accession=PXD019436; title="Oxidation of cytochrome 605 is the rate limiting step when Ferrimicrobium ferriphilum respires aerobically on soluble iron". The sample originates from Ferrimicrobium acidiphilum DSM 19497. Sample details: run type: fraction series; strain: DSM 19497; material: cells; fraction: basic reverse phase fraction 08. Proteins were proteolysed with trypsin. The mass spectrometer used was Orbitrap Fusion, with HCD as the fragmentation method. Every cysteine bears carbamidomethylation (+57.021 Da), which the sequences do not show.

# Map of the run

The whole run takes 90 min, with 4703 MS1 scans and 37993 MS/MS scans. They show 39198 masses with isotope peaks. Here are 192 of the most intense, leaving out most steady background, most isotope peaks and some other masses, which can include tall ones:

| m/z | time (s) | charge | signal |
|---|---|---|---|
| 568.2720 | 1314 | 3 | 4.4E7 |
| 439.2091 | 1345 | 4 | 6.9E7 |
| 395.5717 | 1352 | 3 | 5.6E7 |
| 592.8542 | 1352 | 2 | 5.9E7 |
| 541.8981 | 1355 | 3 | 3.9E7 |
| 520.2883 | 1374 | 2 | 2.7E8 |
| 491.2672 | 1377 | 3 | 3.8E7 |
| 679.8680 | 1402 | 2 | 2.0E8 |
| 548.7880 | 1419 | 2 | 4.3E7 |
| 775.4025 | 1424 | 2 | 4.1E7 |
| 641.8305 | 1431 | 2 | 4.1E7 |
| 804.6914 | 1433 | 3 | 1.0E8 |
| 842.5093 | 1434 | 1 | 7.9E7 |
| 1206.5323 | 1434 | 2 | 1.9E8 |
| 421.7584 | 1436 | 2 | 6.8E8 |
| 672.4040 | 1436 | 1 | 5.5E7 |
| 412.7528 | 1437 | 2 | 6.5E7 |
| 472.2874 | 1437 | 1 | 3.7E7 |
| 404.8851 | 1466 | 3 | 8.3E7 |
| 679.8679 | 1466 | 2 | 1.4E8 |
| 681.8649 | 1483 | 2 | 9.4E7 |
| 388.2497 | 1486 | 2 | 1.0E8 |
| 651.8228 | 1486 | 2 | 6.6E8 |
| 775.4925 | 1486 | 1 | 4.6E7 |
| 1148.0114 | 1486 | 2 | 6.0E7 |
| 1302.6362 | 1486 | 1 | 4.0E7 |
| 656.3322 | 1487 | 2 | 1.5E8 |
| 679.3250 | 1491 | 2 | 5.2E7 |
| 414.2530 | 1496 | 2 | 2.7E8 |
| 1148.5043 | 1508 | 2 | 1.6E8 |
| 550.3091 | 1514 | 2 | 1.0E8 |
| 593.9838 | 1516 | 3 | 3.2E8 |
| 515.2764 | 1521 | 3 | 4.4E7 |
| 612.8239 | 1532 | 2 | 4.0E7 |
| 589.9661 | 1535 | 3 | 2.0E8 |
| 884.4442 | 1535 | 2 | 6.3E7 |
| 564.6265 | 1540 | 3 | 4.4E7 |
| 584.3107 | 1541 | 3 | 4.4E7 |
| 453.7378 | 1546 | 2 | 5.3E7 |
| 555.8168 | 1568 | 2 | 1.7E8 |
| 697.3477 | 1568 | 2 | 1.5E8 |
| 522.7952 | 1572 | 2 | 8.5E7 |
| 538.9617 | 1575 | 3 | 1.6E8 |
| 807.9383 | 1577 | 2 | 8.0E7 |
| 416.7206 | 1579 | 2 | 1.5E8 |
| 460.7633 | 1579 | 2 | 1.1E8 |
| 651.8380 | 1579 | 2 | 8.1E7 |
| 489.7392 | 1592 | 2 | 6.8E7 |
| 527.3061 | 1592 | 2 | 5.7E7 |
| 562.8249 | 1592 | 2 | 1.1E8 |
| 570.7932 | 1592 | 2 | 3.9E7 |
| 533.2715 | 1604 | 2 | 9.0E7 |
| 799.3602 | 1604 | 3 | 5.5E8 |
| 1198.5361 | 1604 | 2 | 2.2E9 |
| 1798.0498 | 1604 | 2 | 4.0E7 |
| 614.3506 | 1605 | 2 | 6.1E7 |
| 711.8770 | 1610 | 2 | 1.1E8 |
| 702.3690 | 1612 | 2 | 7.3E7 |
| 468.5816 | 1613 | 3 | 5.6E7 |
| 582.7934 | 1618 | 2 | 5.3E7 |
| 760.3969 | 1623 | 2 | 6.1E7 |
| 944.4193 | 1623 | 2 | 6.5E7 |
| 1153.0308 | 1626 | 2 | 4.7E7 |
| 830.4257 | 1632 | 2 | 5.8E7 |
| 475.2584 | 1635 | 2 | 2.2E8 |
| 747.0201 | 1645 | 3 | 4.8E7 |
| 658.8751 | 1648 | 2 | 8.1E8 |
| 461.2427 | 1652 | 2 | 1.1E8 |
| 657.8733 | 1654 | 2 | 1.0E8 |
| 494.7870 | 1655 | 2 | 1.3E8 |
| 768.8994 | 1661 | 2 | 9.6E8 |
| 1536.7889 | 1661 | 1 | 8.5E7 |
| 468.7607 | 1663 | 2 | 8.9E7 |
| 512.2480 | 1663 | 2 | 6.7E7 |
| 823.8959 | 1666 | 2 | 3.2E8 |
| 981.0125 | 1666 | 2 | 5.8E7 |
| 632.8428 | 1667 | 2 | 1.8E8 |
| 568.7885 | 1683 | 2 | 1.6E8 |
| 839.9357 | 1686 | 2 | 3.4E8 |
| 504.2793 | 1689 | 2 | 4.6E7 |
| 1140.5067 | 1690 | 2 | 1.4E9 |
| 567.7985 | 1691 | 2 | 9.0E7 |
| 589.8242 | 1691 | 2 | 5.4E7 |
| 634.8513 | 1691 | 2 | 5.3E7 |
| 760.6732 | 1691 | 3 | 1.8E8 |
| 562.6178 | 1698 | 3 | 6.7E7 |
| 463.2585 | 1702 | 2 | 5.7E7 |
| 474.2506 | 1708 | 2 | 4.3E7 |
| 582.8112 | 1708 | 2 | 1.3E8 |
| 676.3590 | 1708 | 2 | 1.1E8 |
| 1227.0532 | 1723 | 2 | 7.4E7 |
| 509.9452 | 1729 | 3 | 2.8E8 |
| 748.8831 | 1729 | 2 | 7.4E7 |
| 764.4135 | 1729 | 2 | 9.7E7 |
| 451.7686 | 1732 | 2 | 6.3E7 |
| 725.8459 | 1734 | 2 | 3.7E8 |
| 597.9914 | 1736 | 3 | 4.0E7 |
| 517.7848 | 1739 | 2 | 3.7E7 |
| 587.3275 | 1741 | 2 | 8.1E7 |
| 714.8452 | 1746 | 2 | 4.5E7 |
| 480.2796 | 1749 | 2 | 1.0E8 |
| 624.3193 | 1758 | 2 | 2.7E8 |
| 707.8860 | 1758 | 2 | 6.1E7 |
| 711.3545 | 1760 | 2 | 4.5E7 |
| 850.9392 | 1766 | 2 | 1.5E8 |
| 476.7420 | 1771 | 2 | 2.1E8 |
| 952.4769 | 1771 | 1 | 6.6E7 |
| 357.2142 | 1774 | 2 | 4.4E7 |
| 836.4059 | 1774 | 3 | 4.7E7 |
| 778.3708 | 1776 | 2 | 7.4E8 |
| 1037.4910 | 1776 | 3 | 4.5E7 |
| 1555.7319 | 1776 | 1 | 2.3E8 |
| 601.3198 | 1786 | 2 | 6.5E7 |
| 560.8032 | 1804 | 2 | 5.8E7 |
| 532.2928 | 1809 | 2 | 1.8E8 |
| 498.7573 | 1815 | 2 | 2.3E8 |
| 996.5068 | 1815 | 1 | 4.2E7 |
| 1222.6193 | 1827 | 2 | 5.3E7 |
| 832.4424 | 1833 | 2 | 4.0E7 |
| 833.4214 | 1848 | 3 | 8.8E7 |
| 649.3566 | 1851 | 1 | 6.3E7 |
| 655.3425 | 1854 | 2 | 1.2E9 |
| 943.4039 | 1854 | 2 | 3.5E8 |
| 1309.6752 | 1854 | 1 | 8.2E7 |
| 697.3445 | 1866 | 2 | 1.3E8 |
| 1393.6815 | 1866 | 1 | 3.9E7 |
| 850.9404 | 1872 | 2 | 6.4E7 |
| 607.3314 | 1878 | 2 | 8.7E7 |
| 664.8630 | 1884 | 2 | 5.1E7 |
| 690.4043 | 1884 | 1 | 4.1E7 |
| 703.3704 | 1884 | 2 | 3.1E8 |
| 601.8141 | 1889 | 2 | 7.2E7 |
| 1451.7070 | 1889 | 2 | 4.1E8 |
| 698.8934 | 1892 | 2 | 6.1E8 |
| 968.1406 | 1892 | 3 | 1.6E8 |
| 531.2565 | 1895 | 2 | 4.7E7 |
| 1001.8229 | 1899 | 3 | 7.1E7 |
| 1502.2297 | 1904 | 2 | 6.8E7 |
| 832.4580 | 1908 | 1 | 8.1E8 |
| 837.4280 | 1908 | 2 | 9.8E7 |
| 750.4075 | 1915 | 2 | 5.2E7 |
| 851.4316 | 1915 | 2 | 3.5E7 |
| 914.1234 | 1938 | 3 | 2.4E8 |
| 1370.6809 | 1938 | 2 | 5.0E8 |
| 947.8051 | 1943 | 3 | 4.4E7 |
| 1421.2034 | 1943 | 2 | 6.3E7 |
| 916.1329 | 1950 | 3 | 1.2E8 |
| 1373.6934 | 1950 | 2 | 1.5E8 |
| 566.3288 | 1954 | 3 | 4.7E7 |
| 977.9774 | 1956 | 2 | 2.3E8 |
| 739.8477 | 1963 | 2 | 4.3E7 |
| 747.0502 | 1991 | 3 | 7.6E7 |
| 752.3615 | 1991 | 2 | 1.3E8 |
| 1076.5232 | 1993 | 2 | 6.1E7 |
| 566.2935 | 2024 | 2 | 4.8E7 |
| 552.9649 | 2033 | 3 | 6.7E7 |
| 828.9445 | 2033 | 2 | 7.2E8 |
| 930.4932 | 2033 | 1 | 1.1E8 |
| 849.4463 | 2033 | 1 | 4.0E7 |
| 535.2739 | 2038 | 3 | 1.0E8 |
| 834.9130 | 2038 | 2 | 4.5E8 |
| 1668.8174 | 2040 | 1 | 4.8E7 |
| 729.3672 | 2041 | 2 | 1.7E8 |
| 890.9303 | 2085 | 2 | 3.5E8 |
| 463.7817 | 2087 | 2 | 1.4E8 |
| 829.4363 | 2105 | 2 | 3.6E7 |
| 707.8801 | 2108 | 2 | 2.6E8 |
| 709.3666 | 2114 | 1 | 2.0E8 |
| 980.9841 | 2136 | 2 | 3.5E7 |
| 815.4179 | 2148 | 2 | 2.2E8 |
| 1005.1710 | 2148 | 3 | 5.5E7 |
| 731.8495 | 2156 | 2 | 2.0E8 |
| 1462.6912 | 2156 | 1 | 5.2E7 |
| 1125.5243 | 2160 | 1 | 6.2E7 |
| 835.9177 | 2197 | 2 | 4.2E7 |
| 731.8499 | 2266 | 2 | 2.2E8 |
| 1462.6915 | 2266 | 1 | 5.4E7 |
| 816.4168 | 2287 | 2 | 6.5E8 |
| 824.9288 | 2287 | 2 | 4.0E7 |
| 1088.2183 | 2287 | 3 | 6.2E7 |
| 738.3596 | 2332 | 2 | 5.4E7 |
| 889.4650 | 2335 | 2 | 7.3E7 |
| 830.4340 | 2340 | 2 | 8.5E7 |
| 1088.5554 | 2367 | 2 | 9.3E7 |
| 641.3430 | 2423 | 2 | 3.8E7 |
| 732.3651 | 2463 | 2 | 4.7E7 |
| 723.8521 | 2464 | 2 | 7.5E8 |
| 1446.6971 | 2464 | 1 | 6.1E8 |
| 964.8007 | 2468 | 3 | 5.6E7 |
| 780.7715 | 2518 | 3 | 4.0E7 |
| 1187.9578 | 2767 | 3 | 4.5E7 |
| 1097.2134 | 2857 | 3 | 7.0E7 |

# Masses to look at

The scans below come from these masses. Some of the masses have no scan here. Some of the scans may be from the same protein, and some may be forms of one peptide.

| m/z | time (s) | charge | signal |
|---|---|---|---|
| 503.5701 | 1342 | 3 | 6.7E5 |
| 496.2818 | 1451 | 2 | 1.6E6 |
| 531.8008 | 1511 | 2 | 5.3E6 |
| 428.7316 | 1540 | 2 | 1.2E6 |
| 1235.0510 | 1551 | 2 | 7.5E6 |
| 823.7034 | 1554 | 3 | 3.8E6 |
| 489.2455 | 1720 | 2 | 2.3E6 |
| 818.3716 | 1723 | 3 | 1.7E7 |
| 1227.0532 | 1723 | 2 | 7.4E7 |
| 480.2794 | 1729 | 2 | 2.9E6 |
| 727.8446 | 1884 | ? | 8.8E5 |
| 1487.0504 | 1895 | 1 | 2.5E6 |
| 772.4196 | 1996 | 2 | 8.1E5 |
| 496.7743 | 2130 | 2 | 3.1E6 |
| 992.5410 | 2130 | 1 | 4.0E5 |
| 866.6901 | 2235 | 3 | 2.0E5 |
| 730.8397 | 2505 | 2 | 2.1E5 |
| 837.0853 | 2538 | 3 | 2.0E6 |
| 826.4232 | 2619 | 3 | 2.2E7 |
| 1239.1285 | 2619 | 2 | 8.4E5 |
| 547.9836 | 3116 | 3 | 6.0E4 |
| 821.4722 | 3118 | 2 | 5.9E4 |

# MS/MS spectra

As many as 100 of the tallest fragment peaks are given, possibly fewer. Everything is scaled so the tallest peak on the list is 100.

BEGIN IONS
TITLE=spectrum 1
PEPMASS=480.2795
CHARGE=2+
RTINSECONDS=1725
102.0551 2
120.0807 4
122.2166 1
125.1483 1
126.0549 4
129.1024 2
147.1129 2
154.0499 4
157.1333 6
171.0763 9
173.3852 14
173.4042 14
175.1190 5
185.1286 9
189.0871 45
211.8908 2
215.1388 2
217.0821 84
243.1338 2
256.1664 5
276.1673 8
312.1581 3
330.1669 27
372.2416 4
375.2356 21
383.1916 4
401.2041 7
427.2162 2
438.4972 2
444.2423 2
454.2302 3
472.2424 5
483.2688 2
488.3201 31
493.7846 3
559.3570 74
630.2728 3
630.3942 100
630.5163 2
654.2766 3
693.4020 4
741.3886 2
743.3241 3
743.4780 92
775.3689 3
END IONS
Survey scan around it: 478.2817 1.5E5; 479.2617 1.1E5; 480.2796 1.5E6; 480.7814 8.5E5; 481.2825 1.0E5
Fragment assignments:
- y1 +R, 175.1190
- y2 +T, 276.1673
- y3 +V, 375.2356
- y4 +L, 488.3201
- y5 +A, 559.3570
- y6 +A, 630.3942
- y7 +L, 743.4780
- y7^2, 372.2416
- b2 +SE, 217.0821
- b3 +L, 330.1669
- b4 +A, 401.2041
- b5 +A, 472.2424
- b3-H2O, 312.1581
- b4-H2O, 383.1916
- b5-H2O, 454.2302
- a2, 189.0871
- a5, 444.2423
- int LA-CO, 157.1333
- int LA, 185.1286
- int EL-CO, 215.1388
- int EL, 243.1338
- int LAA, 256.1664
- imm E, 102.0551
Peptide: SELAALVTR
P(correct): 99%

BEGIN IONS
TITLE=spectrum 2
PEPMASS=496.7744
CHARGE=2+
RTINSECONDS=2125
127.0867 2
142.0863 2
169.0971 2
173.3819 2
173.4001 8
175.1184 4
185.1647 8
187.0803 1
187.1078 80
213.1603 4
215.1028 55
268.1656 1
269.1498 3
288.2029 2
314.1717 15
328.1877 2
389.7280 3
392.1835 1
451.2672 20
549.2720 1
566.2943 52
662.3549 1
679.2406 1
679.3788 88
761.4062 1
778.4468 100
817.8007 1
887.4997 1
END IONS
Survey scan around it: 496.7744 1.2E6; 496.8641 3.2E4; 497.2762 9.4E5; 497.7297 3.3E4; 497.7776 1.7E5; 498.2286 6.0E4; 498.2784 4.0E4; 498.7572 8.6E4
Fragment assignments:
- y1 +R, 175.1184
- y2 +L, 288.2029
- y3 +Y, 451.2672
- y4 +D, 566.2943
- y5 +L, 679.3788
- y6 +V, 778.4468
- y6^2, 389.7280
- b2 +DV, 215.1028
- b3 +V, 314.1717
- y4-NH3, 549.2720
- y5-NH3, 662.3549
- a2, 187.1078
- int VL-CO, 185.1647
- int VL, 213.1603
- int VLD, 328.1877
- int LDY, 392.1835
Peptide: DVVLDYLR
P(correct): 99%

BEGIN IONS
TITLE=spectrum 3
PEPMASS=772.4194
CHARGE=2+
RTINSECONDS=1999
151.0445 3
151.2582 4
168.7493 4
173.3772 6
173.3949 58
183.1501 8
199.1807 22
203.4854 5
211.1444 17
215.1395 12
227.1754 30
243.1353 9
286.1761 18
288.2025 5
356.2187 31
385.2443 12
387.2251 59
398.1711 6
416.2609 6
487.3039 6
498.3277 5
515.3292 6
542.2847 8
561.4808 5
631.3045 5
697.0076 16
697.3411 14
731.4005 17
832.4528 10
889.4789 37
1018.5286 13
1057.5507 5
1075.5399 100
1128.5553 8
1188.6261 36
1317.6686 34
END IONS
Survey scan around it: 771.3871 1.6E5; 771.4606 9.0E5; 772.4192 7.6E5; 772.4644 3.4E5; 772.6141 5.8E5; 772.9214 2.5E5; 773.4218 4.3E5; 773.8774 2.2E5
Fragment assignments:
- y2 +RL, 288.2025
- y3 +Q, 416.2609
- y4 +V, 515.3292
- y6 +SE, 731.4005
- y7 +T, 832.4528
- y8 +G, 889.4789
- y9 +E, 1018.5286
- y10 +G, 1075.5399
- y11 +I, 1188.6261
- y12 +E, 1317.6686
- b2 +IL, 227.1754
- b3 +E, 356.2187
- a2, 199.1807
- int LE-CO, 215.1395
- int LE, 243.1353
Peptide: ILEIGEGTSEVQRL
P(correct): 99%

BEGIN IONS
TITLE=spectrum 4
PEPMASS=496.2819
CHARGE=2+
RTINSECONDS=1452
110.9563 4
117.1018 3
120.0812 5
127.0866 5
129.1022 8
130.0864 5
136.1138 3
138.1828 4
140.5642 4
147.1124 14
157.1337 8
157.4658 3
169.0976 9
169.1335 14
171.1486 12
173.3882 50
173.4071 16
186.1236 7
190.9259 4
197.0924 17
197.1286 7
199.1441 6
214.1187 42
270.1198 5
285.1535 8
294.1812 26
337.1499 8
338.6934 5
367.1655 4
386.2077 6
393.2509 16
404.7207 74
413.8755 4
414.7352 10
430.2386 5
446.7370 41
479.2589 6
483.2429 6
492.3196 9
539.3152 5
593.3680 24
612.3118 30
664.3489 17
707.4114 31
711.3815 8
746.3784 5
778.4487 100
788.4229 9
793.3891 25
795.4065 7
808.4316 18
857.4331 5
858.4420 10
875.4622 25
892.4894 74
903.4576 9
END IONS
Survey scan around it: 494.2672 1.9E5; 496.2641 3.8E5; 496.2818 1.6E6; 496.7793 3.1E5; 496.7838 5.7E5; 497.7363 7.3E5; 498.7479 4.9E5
Fragment assignments:
- y1 +K, 147.1124
- y2 +F, 294.1812
- y3 +V, 393.2509
- y4 +V, 492.3196
- y5 +T, 593.3680
- y6 +N, 707.4114
- y7 +A, 778.4487
- y8 +N, 892.4894
- b2 +VN, 214.1187
- b3 +A, 285.1535
- y1-H2O, 129.1022
- y1-NH3, 130.0864
- y8-NH3, 875.4622
- b2-NH3, 197.0924
- a2, 186.1236
- int VV-CO, 171.1486
- int VV, 199.1441
- imm F, 120.0812
Peptide: VNANTVVFK
P(correct): 99%

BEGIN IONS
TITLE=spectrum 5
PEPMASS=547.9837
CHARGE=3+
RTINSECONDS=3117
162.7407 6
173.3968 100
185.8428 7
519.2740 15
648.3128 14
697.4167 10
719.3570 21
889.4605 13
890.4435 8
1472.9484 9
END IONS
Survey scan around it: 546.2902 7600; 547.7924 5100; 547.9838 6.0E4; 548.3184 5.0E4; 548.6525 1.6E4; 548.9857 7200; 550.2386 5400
Fragment assignments:
- y4, 519.2740
- y5 +E, 648.3128
- y6 +A, 719.3570
- y8 +GL, 889.4605
Peptide: ISIAALALGLAEACLR
P(correct): 90%

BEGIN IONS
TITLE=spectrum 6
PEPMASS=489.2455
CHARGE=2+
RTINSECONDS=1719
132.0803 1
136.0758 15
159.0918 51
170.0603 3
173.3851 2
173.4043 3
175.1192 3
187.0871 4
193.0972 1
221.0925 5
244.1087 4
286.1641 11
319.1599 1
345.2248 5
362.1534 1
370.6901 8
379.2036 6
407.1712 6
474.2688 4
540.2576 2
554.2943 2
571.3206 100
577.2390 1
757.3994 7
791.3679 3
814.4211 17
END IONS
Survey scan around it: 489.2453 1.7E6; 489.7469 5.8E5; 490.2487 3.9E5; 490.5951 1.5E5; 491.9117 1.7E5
Fragment assignments:
- y1 +R, 175.1192
- y3 +AV, 345.2248
- y4 +E, 474.2688
- y5 +P, 571.3206
- y5^2, 286.1641
- y6 +W, 757.3994
- y6^2, 379.2036
- y7 +G, 814.4211
- b2 +YG, 221.0925
- b3 +W, 407.1712
- y5-NH3, 554.2943
- y6-NH3^2, 370.6901
- a2, 193.0972
- int GW, 244.1087
- imm Y, 136.0758
- imm W, 159.0918
Peptide: YGWPEAVR
P(correct): 99%

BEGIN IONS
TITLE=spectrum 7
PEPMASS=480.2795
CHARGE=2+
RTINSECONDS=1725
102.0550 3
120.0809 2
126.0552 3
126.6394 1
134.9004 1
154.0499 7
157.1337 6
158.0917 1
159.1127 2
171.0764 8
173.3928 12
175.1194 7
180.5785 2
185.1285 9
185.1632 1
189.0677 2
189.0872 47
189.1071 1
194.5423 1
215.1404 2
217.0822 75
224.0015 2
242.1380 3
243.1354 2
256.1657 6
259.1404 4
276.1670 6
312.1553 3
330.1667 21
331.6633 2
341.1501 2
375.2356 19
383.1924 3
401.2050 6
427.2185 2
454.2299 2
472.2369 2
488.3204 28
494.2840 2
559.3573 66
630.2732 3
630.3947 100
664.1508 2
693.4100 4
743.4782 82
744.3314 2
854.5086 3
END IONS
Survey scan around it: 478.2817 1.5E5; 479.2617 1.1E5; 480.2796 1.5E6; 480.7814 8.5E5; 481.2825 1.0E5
Same precursor as scan 1 and at about the same time. Shared peaks include that scan's b5, y1, y2, y3, y4, y5, y6 and y7.
Fragment assignments:
- y1 +R, 175.1194
- y2 +T, 276.1670
- y3 +V, 375.2356
- y4 +L, 488.3204
- y5 +A, 559.3573
- y6 +A, 630.3947
- y7 +L, 743.4782
- b2 +SE, 217.0822
- b3 +L, 330.1667
- b4 +A, 401.2050
- b5 +A, 472.2369
- y1-NH3, 158.0917
- y2-NH3, 259.1404
- y8-H2O, 854.5086
- b3-H2O, 312.1553
- b4-H2O, 383.1924
- b5-H2O, 454.2299
- a2, 189.0872
- int LA-CO, 157.1337
- int LA, 185.1285
- int EL-CO, 215.1404
- int EL, 243.1354
- int LAA, 256.1657
- imm E, 102.0550
Peptide: SELAALVTR
P(correct): 99%

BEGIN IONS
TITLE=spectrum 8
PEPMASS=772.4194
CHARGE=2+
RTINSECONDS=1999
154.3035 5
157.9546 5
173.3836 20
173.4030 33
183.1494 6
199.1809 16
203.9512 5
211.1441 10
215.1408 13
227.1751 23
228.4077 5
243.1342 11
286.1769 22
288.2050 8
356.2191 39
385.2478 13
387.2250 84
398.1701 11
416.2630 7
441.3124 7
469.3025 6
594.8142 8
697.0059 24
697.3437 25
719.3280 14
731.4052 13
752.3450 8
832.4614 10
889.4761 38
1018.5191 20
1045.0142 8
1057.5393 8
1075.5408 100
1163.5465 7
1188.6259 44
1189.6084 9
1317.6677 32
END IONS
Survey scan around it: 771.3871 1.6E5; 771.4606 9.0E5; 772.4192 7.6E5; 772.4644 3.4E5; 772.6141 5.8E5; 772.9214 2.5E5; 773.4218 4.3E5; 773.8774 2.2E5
Same precursor as scan 3 and at about the same time. Recurring here: that scan's y3, y6, y7, y8, y9, y10, y11 and y12.
Fragment assignments:
- y2 +RL, 288.2050
- y3 +Q, 416.2630
- y6 +SEV, 731.4052
- y7 +T, 832.4614
- y8 +G, 889.4761
- y9 +E, 1018.5191
- y10 +G, 1075.5408
- y11 +I, 1188.6259
- y11^2, 594.8142
- y12 +E, 1317.6677
- b2 +IL, 227.1751
- b3 +E, 356.2191
- b4 +I, 469.3025
- y10-H2O, 1057.5393
- a2, 199.1809
- int LE-CO, 215.1408
- int LE, 243.1342
Peptide: ILEIGEGTSEVQRL
P(correct): 99%

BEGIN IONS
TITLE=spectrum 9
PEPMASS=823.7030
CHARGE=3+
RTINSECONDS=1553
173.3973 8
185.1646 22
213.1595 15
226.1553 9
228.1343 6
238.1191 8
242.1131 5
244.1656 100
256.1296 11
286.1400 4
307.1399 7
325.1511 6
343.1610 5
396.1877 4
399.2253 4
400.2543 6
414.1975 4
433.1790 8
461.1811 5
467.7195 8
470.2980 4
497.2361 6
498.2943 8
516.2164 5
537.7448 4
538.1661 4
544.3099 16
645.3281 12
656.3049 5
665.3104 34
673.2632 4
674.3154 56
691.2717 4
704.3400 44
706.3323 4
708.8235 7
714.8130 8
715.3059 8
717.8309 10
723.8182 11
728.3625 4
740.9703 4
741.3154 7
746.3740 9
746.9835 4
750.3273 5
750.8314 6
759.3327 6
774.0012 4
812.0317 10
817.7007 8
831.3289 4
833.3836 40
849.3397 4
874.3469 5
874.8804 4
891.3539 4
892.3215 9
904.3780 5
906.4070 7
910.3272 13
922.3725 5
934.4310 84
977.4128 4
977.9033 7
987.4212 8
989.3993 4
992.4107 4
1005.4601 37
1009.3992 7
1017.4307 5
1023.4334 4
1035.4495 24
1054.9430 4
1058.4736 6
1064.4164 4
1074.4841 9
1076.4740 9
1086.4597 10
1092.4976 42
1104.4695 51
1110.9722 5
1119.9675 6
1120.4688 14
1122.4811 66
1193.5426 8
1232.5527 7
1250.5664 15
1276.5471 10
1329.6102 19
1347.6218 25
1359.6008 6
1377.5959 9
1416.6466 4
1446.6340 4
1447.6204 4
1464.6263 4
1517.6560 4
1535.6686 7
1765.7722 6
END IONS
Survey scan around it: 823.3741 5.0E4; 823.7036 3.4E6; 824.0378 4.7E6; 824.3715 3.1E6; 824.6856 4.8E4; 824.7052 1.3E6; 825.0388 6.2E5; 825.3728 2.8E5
Fragment assignments:
- y2 +PK, 244.1656
- y4 +GV, 400.2543
- y6 +GS, 544.3099
- y7 +C, 704.3400
- y8 +E, 833.3836
- y9 +T, 934.4310
- y9^2, 467.7195
- y10 +A, 1005.4601
- y11 +S, 1092.4976
- y12 +T, 1193.5426
- y13 +G, 1250.5664
- y14 +P, 1347.6218
- y14^2, 674.3154
- y15^2 +S, 717.8309
- b2 +IV, 213.1595
- b5 +N(deam)GI, 498.2943
- b6 +M(ox), 645.3281
- b7 +T, 746.3740
- b8 +C, 906.4070
- b9 +E, 1035.4495
- b10 +S, 1122.4811
- b12 +PG, 1276.5471
- b13 +T, 1377.5959
- b14 +S, 1464.6263
- b15 +A, 1535.6686
- b17 +TE, 1765.7722
- y2-H2O, 226.1553
- y11-H2O, 1074.4841
- y11-H2O^2, 537.7448
- y13-H2O, 1232.5527
- y14-H2O, 1329.6102
- y14-H2O^2, 665.3104
- y15-H2O, 1416.6466
- y15-H2O^2, 708.8235
- y18-NH3^2, 904.3780
- y19-H2O^2, 977.4128
- y19-NH3^2, 977.9033
- y22-H2O^2, 1119.9675
- y22-NH3^2, 1120.4688
- b7-H2O, 728.3625
- b9-H2O, 1017.4307
- b10-H2O, 1104.4695
- b13-H2O, 1359.6008
- b14-H2O, 1446.6340
- b14-NH3, 1447.6204
- b15-H2O, 1517.6560
- a2, 185.1646
- a5, 470.2980
- p-H2O^3, 817.7007
- int PGT-H2O, 238.1191
- int SPG, 242.1131
- int PGT, 256.1296
- int N(deam)GI, 286.1400
- int SPGT, 343.1610
- int PGTSA, 414.1975
- int M(ox)TCE, 538.1661
Peptide: IVN(deam)GIM(ox)TCESPGTSATECGSGVPK
P(correct): 95%

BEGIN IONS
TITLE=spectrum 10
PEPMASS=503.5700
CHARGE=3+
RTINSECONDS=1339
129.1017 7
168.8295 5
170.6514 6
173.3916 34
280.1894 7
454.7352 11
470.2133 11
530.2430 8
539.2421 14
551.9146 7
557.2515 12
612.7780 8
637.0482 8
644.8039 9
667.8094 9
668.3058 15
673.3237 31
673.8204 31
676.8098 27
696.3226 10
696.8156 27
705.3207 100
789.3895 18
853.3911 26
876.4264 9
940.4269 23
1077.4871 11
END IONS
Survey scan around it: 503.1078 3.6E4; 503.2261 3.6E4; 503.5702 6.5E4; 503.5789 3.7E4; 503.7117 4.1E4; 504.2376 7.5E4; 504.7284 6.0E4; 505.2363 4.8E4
Fragment assignments:
- y7, 853.3911
- y8 +S, 940.4269
- y9 +H, 1077.4871
- y9^2, 539.2421
- y10^2 +F, 612.7780
- y12^2 +GA, 676.8098
- y13^2 +G, 705.3207
- y7-CH4SO, 789.3895
- y8-CH4SO, 876.4264
- y9-H2O^2, 530.2430
- y12-H2O^2, 667.8094
- y12-NH3^2, 668.3058
- y13-CH4SO^2, 673.3237
- y13-H2O^2, 696.3226
- y13-NH3^2, 696.8156
- a2, 129.1017
- y13-CH4SO^2 M+1, 673.8204
Peptide: VGGAFHSPYM(ox)EAAR
P(correct): 90%

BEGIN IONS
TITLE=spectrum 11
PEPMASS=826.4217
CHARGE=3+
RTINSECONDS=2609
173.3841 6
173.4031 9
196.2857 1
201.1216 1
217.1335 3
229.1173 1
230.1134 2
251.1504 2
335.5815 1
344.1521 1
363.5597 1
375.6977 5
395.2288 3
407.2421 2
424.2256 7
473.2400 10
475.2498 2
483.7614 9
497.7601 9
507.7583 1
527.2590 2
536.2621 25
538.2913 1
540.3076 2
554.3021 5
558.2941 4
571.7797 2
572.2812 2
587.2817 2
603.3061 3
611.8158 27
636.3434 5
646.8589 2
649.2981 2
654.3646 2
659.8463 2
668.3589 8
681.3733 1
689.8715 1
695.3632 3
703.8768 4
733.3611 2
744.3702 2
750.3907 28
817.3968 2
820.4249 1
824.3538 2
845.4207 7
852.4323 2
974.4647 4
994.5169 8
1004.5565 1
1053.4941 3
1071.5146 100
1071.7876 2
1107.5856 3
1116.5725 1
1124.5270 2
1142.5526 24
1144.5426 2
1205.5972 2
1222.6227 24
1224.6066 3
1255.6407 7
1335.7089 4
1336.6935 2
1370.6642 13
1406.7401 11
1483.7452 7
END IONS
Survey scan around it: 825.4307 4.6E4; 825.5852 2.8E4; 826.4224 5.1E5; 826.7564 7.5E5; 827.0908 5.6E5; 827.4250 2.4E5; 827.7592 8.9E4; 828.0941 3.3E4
Fragment assignments:
- y3 +FTK, 395.2288
- y4 +Y, 558.2941
- y5 +W, 744.3702
- y6 +T, 845.4207
- y7 +E, 974.4647
- y8 +P, 1071.5146
- y8^2, 536.2621
- y9 +A, 1142.5526
- y9^2, 571.7797
- y10 +L, 1255.6407
- y11 +D, 1370.6642
- y12 +L, 1483.7452
- b2 +LH, 251.1504
- b4 +GV, 407.2421
- b6 +TQ, 636.3434
- b7 +N, 750.3907
- b7^2, 375.6977
- b8^2 +P, 424.2256
- b9 +F, 994.5169
- b9^2, 497.7601
- b10^2 +L, 554.3021
- b11 +D, 1222.6227
- b11^2, 611.8158
- b12 +L, 1335.7089
- b12^2, 668.3589
- b13 +A, 1406.7401
- b13^2, 703.8768
- y8-H2O^2, 527.2590
- b7-NH3, 733.3611
- b11-NH3, 1205.5972
- b11-NH3^2, 603.3061
- b12-NH3^2, 659.8463
- b13-NH3^2, 695.3632
- p-H2O^3, 820.4249
- int VT, 201.1216
- int LD, 229.1173
- int TQ, 230.1134
- int PFLD, 473.2400
- y9^2 M+1, 572.2812
Peptide: LHGVTQNPFLDLAPETWYFTK
P(correct): 99%

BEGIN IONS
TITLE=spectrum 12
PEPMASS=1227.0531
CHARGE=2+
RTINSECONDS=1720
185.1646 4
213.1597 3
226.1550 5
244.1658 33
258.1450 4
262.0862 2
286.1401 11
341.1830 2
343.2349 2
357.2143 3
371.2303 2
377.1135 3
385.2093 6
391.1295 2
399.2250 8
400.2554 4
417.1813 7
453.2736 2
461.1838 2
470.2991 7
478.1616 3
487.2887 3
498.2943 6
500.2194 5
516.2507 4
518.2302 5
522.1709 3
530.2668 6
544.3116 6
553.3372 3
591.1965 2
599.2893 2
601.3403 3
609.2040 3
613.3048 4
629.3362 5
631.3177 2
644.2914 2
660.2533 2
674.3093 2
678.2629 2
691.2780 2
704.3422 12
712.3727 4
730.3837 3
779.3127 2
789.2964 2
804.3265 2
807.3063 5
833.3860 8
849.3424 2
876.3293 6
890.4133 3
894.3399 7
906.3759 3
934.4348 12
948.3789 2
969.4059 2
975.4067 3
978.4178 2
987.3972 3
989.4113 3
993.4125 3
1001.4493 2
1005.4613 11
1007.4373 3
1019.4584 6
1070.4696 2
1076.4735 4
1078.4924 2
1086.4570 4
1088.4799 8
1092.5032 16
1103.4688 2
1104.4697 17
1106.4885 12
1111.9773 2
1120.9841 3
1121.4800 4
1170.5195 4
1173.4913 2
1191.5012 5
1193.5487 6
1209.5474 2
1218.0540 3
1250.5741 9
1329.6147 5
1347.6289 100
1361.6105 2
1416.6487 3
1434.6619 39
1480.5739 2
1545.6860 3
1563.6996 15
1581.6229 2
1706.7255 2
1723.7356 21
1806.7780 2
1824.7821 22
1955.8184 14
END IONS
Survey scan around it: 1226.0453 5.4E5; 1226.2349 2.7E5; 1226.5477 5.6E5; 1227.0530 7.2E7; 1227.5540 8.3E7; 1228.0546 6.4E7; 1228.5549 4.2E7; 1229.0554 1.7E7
Relative to scan 9, this peptide measures about 16.00 Da lighter. Shared peaks include that scan's y8, y9, y10, y11, y12, y13, y14 and y14^2. Shifted by that mass: scan 9's b6 to 629.3362, b7 to 730.3837, b8 to 890.4133, b9 to 1019.4584, b10 to 1106.4885.
Fragment assignments:
- y2 +PK, 244.1658
- y3 +V, 343.2349
- y4 +G, 400.2554
- y5 +S, 487.2887
- y6 +G, 544.3116
- y7 +C, 704.3422
- y8 +E, 833.3860
- y9 +T, 934.4348
- y10 +A, 1005.4613
- y11 +S, 1092.5032
- y12 +T, 1193.5487
- y13 +G, 1250.5741
- y14 +P, 1347.6289
- y14^2, 674.3093
- y15 +S, 1434.6619
- y16 +E, 1563.6996
- y17 +C, 1723.7356
- y18 +T, 1824.7821
- y19 +M, 1955.8184
- y19^2, 978.4178
- y22^2 +N(deam)GI, 1120.9841
- y23^2 +V, 1170.5195
- b2 +IV, 213.1597
- b4 +N(deam)G, 385.2093
- b5 +I, 498.2943
- b6 +M, 629.3362
- b7 +T, 730.3837
- b8 +C, 890.4133
- b9 +E, 1019.4584
- b10 +S, 1106.4885
- b13 +PGT, 1361.6105
- y2-H2O, 226.1550
- y14-H2O, 1329.6147
- y15-H2O, 1416.6487
- y16-H2O, 1545.6860
- y18-H2O, 1806.7780
- y19-H2O^2, 969.4059
- y22-H2O^2, 1111.9773
- b7-H2O, 712.3727
- b9-H2O, 1001.4493
- b10-H2O, 1088.4799
- a2, 185.1646
- a4, 357.2143
- a5, 470.2991
- a6, 601.3403
- a10, 1078.4924
- p-H2O^2, 1218.0540
- int TC, 262.0862
- int N(deam)GI, 286.1401
- int SGVP, 341.1830
- int CES, 377.1135
- int TCE, 391.1295
- int N(deam)GIM, 417.1813
- int TCES, 478.1616
- int MTCE, 522.1709
- y22^2 M+1, 1121.4800
Peptide: IVN(deam)GIMTCESPGTSATECGSGVPK
P(correct): 98%

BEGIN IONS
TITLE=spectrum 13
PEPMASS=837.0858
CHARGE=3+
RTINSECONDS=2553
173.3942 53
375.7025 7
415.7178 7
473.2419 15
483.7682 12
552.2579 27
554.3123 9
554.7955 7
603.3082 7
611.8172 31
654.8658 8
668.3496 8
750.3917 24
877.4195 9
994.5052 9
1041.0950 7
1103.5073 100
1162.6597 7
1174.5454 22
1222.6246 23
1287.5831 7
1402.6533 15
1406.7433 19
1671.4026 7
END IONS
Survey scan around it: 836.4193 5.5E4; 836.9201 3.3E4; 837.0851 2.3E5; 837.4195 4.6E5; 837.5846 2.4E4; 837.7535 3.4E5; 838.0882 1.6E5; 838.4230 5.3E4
Fragment assignments:
- y6, 877.4195
- y8 +PE, 1103.5073
- y8^2, 552.2579
- y9 +A, 1174.5454
- y11 +DL, 1402.6533
- b7, 750.3917
- b7^2, 375.7025
- b9 +PF, 994.5052
- b11 +LD, 1222.6246
- b11^2, 611.8172
- b12^2 +L, 668.3496
- b13 +A, 1406.7433
- b8-NH3^2, 415.7178
- b11-NH3^2, 603.3082
- int PFLD, 473.2419
Peptide: LHGVTQNPFLDLAPETW(diox)YFTK
P(correct): 35%
Also possible: something else - 65%

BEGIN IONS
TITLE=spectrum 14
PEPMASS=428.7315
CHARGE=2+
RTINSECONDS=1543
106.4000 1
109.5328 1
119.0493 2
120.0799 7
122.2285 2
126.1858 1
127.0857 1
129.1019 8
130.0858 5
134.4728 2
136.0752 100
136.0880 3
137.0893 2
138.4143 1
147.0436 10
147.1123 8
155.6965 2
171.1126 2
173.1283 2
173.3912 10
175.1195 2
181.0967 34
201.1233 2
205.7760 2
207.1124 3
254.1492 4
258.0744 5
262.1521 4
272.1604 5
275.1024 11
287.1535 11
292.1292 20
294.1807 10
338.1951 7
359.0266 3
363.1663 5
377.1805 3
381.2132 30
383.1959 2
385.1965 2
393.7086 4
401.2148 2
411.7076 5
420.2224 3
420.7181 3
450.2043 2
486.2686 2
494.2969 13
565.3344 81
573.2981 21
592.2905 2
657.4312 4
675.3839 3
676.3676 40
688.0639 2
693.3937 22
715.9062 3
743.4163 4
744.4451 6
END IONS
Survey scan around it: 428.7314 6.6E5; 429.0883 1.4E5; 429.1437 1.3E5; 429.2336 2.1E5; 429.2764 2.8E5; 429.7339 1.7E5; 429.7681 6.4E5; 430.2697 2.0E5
Fragment assignments:
- y1 +K, 147.1123
- y2 +F, 294.1807
- y3 +S, 381.2132
- y4 +I, 494.2969
- y5 +A, 565.3344
- y6 +Q, 693.3937
- b2 +YQ, 292.1292
- b3 +A, 363.1663
- y1-H2O, 129.1019
- y1-NH3, 130.0858
- y6-H2O, 675.3839
- y6-NH3, 676.3676
- y6-H2O^2, 338.1951
- b2-NH3, 275.1024
- p-NH3^2, 420.2224
- int IS-CO, 173.1283
- int IS, 201.1233
- int AIS-H2O, 254.1492
- int AIS, 272.1604
- imm F, 120.0799
- imm Y, 136.0752
Peptide: YQAISFK
P(correct): 99%

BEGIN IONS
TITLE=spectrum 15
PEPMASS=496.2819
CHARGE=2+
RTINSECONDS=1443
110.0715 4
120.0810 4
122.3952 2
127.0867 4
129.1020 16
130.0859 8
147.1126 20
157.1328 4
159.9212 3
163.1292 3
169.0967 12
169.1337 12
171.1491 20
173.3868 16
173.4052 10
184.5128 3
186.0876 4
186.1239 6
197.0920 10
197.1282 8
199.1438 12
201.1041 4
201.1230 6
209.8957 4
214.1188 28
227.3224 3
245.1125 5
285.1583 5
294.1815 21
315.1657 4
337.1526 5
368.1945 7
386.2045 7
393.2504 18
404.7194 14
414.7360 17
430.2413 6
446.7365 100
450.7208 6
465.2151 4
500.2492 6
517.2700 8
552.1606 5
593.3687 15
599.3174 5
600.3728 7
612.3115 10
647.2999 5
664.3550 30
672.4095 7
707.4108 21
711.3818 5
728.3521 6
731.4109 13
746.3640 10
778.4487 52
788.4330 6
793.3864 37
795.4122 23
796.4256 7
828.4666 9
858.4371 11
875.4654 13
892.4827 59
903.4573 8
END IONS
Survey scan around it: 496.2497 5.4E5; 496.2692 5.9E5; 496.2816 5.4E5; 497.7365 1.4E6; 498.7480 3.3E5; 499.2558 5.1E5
The same precursor as scan 4 and at about the same time. The peaks in common include scan 4's b3, y1, y2, y3, y5, y6, y7 and y8.
Fragment assignments:
- y1 +K, 147.1126
- y2 +F, 294.1815
- y3 +V, 393.2504
- y5 +TV, 593.3687
- y6 +N, 707.4108
- y7 +A, 778.4487
- y8 +N, 892.4827
- b2 +VN, 214.1188
- b3 +A, 285.1583
- b5 +NT, 500.2492
- b6 +V, 599.3174
- y1-H2O, 129.1020
- y1-NH3, 130.0859
- y8-NH3, 875.4654
- b2-NH3, 197.0920
- a2, 186.1239
- int NTV, 315.1657
- int ANTV, 386.2045
- imm F, 120.0810
Peptide: VNANTVVFK
P(correct): 99%

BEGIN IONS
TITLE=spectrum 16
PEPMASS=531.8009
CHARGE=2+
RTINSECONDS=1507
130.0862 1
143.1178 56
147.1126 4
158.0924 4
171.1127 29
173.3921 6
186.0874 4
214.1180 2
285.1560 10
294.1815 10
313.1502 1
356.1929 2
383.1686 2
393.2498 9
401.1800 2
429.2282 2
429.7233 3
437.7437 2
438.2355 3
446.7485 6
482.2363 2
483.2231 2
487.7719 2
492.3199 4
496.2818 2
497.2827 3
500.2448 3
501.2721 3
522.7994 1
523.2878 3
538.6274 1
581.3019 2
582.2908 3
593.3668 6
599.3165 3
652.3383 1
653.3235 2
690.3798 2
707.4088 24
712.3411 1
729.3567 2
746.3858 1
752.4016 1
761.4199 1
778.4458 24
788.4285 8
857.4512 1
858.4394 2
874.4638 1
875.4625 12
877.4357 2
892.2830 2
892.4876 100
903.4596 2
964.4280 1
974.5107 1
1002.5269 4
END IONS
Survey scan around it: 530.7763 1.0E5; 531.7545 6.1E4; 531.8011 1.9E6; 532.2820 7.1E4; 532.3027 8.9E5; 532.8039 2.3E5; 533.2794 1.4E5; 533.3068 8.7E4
Relative to scan 4, the neutral mass is about 71.04 Da heavier. Shared peaks include scan 4's y1, y2, y3, y4, y5, y6, y7 and y8. Shifted by that mass: that scan's b2 to 285.1560 (b3 here), b3 to 356.1929 (b4 here).
Fragment assignments:
- y1 +K, 147.1126
- y2 +F, 294.1815
- y3 +V, 393.2498
- y4 +V, 492.3199
- y5 +T, 593.3668
- y6 +N, 707.4088
- y7 +A, 778.4458
- y8 +N, 892.4876
- y8^2, 446.7485
- y9^2 +V, 496.2818
- b2 +AV, 171.1127
- b3 +N, 285.1560
- b4 +A, 356.1929
- y1-NH3, 130.0862
- y6-NH3, 690.3798
- y7-NH3, 761.4199
- y8-NH3, 875.4625
- y8-H2O^2, 437.7437
- y8-NH3^2, 438.2355
- y9-NH3^2, 487.7719
- b7-H2O, 652.3383
- b7-NH3, 653.3235
- a2, 143.1178
- p-H2O^2, 522.7994
- p-NH3^2, 523.2878
- int NA-CO, 158.0924
- int NA, 186.0874
- int VN, 214.1180
- int NANT, 401.1800
Peptide: AVNANTVVFK
P(correct): 99%

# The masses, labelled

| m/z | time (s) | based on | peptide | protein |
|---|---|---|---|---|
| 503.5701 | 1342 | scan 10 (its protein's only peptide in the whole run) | VGGAFHSPYM(ox)EAAR | baeC (rests on one peptide) |
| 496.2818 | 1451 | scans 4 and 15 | VNANTVVFK | Bacterial extracellular solute-binding protein (A0A0D8FVB3) |
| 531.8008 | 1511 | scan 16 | AVNANTVVFK | Bacterial extracellular solute-binding protein (A0A0D8FVB3) |
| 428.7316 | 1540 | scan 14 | YQAISFK | mmgC1 |
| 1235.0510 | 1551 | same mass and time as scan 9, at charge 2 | IVN(deam)GIM(ox)TCESPGTSATECGSGVPK | Bacterial extracellular solute-binding protein (A0A0D8FVB3) |
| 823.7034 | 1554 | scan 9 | IVN(deam)GIM(ox)TCESPGTSATECGSGVPK | Bacterial extracellular solute-binding protein (A0A0D8FVB3) |
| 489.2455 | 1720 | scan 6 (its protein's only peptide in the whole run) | YGWPEAVR | Uncharacterized protein (A0A0D8FVN7) (rests on one peptide) |
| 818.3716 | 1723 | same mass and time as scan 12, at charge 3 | IVN(deam)GIMTCESPGTSATECGSGVPK | Bacterial extracellular solute-binding protein (A0A0D8FVB3) |
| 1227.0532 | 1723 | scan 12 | IVN(deam)GIMTCESPGTSATECGSGVPK | Bacterial extracellular solute-binding protein (A0A0D8FVB3) |
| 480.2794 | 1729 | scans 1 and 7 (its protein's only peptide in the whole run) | SELAALVTR | Uncharacterized protein (A0A0D8FWQ9) (rests on one peptide) |
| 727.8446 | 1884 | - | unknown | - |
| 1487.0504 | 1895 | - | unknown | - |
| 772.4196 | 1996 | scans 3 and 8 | ILEIGEGTSEVQRL | mmgC1 |
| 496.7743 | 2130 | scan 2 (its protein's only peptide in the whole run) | DVVLDYLR | UDP-glucose 4-epimerase (A0A0D8FY00) (rests on one peptide) |
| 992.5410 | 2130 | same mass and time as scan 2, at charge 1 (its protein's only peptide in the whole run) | DVVLDYLR | UDP-glucose 4-epimerase (A0A0D8FY00) (rests on one peptide) |
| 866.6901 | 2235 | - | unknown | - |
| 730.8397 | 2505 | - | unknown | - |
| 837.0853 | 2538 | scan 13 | LHGVTQNPFLDLAPETW(diox)YFTK (only a guess) | Bacterial extracellular solute-binding protein (A0A0D8FVB3), if the peptide is right |
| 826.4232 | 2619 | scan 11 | LHGVTQNPFLDLAPETWYFTK | Bacterial extracellular solute-binding protein (A0A0D8FVB3) |
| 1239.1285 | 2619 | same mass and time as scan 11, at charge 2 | LHGVTQNPFLDLAPETWYFTK | Bacterial extracellular solute-binding protein (A0A0D8FVB3) |
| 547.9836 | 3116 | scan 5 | ISIAALALGLAEACLR | mmgC1 |
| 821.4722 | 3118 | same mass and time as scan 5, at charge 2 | ISIAALALGLAEACLR | mmgC1 |

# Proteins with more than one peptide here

- Scans 3, 5, 8 and 14: 3 peptides of Acyl-CoA dehydrogenase (mmgC1, A0A0D8FYY9). These scans cover residues 241-256, 275-281 and 355-368 of its 379 residues.
- Scans 4, 9, 11, 12, 15 and 16: 4 peptides of Bacterial extracellular solute-binding protein (FEAC_09250, A0A0D8FVB3). These scans cover residues 163-172, 421-444 and 592-612 of its 612 residues. Scan 13 may belong here too.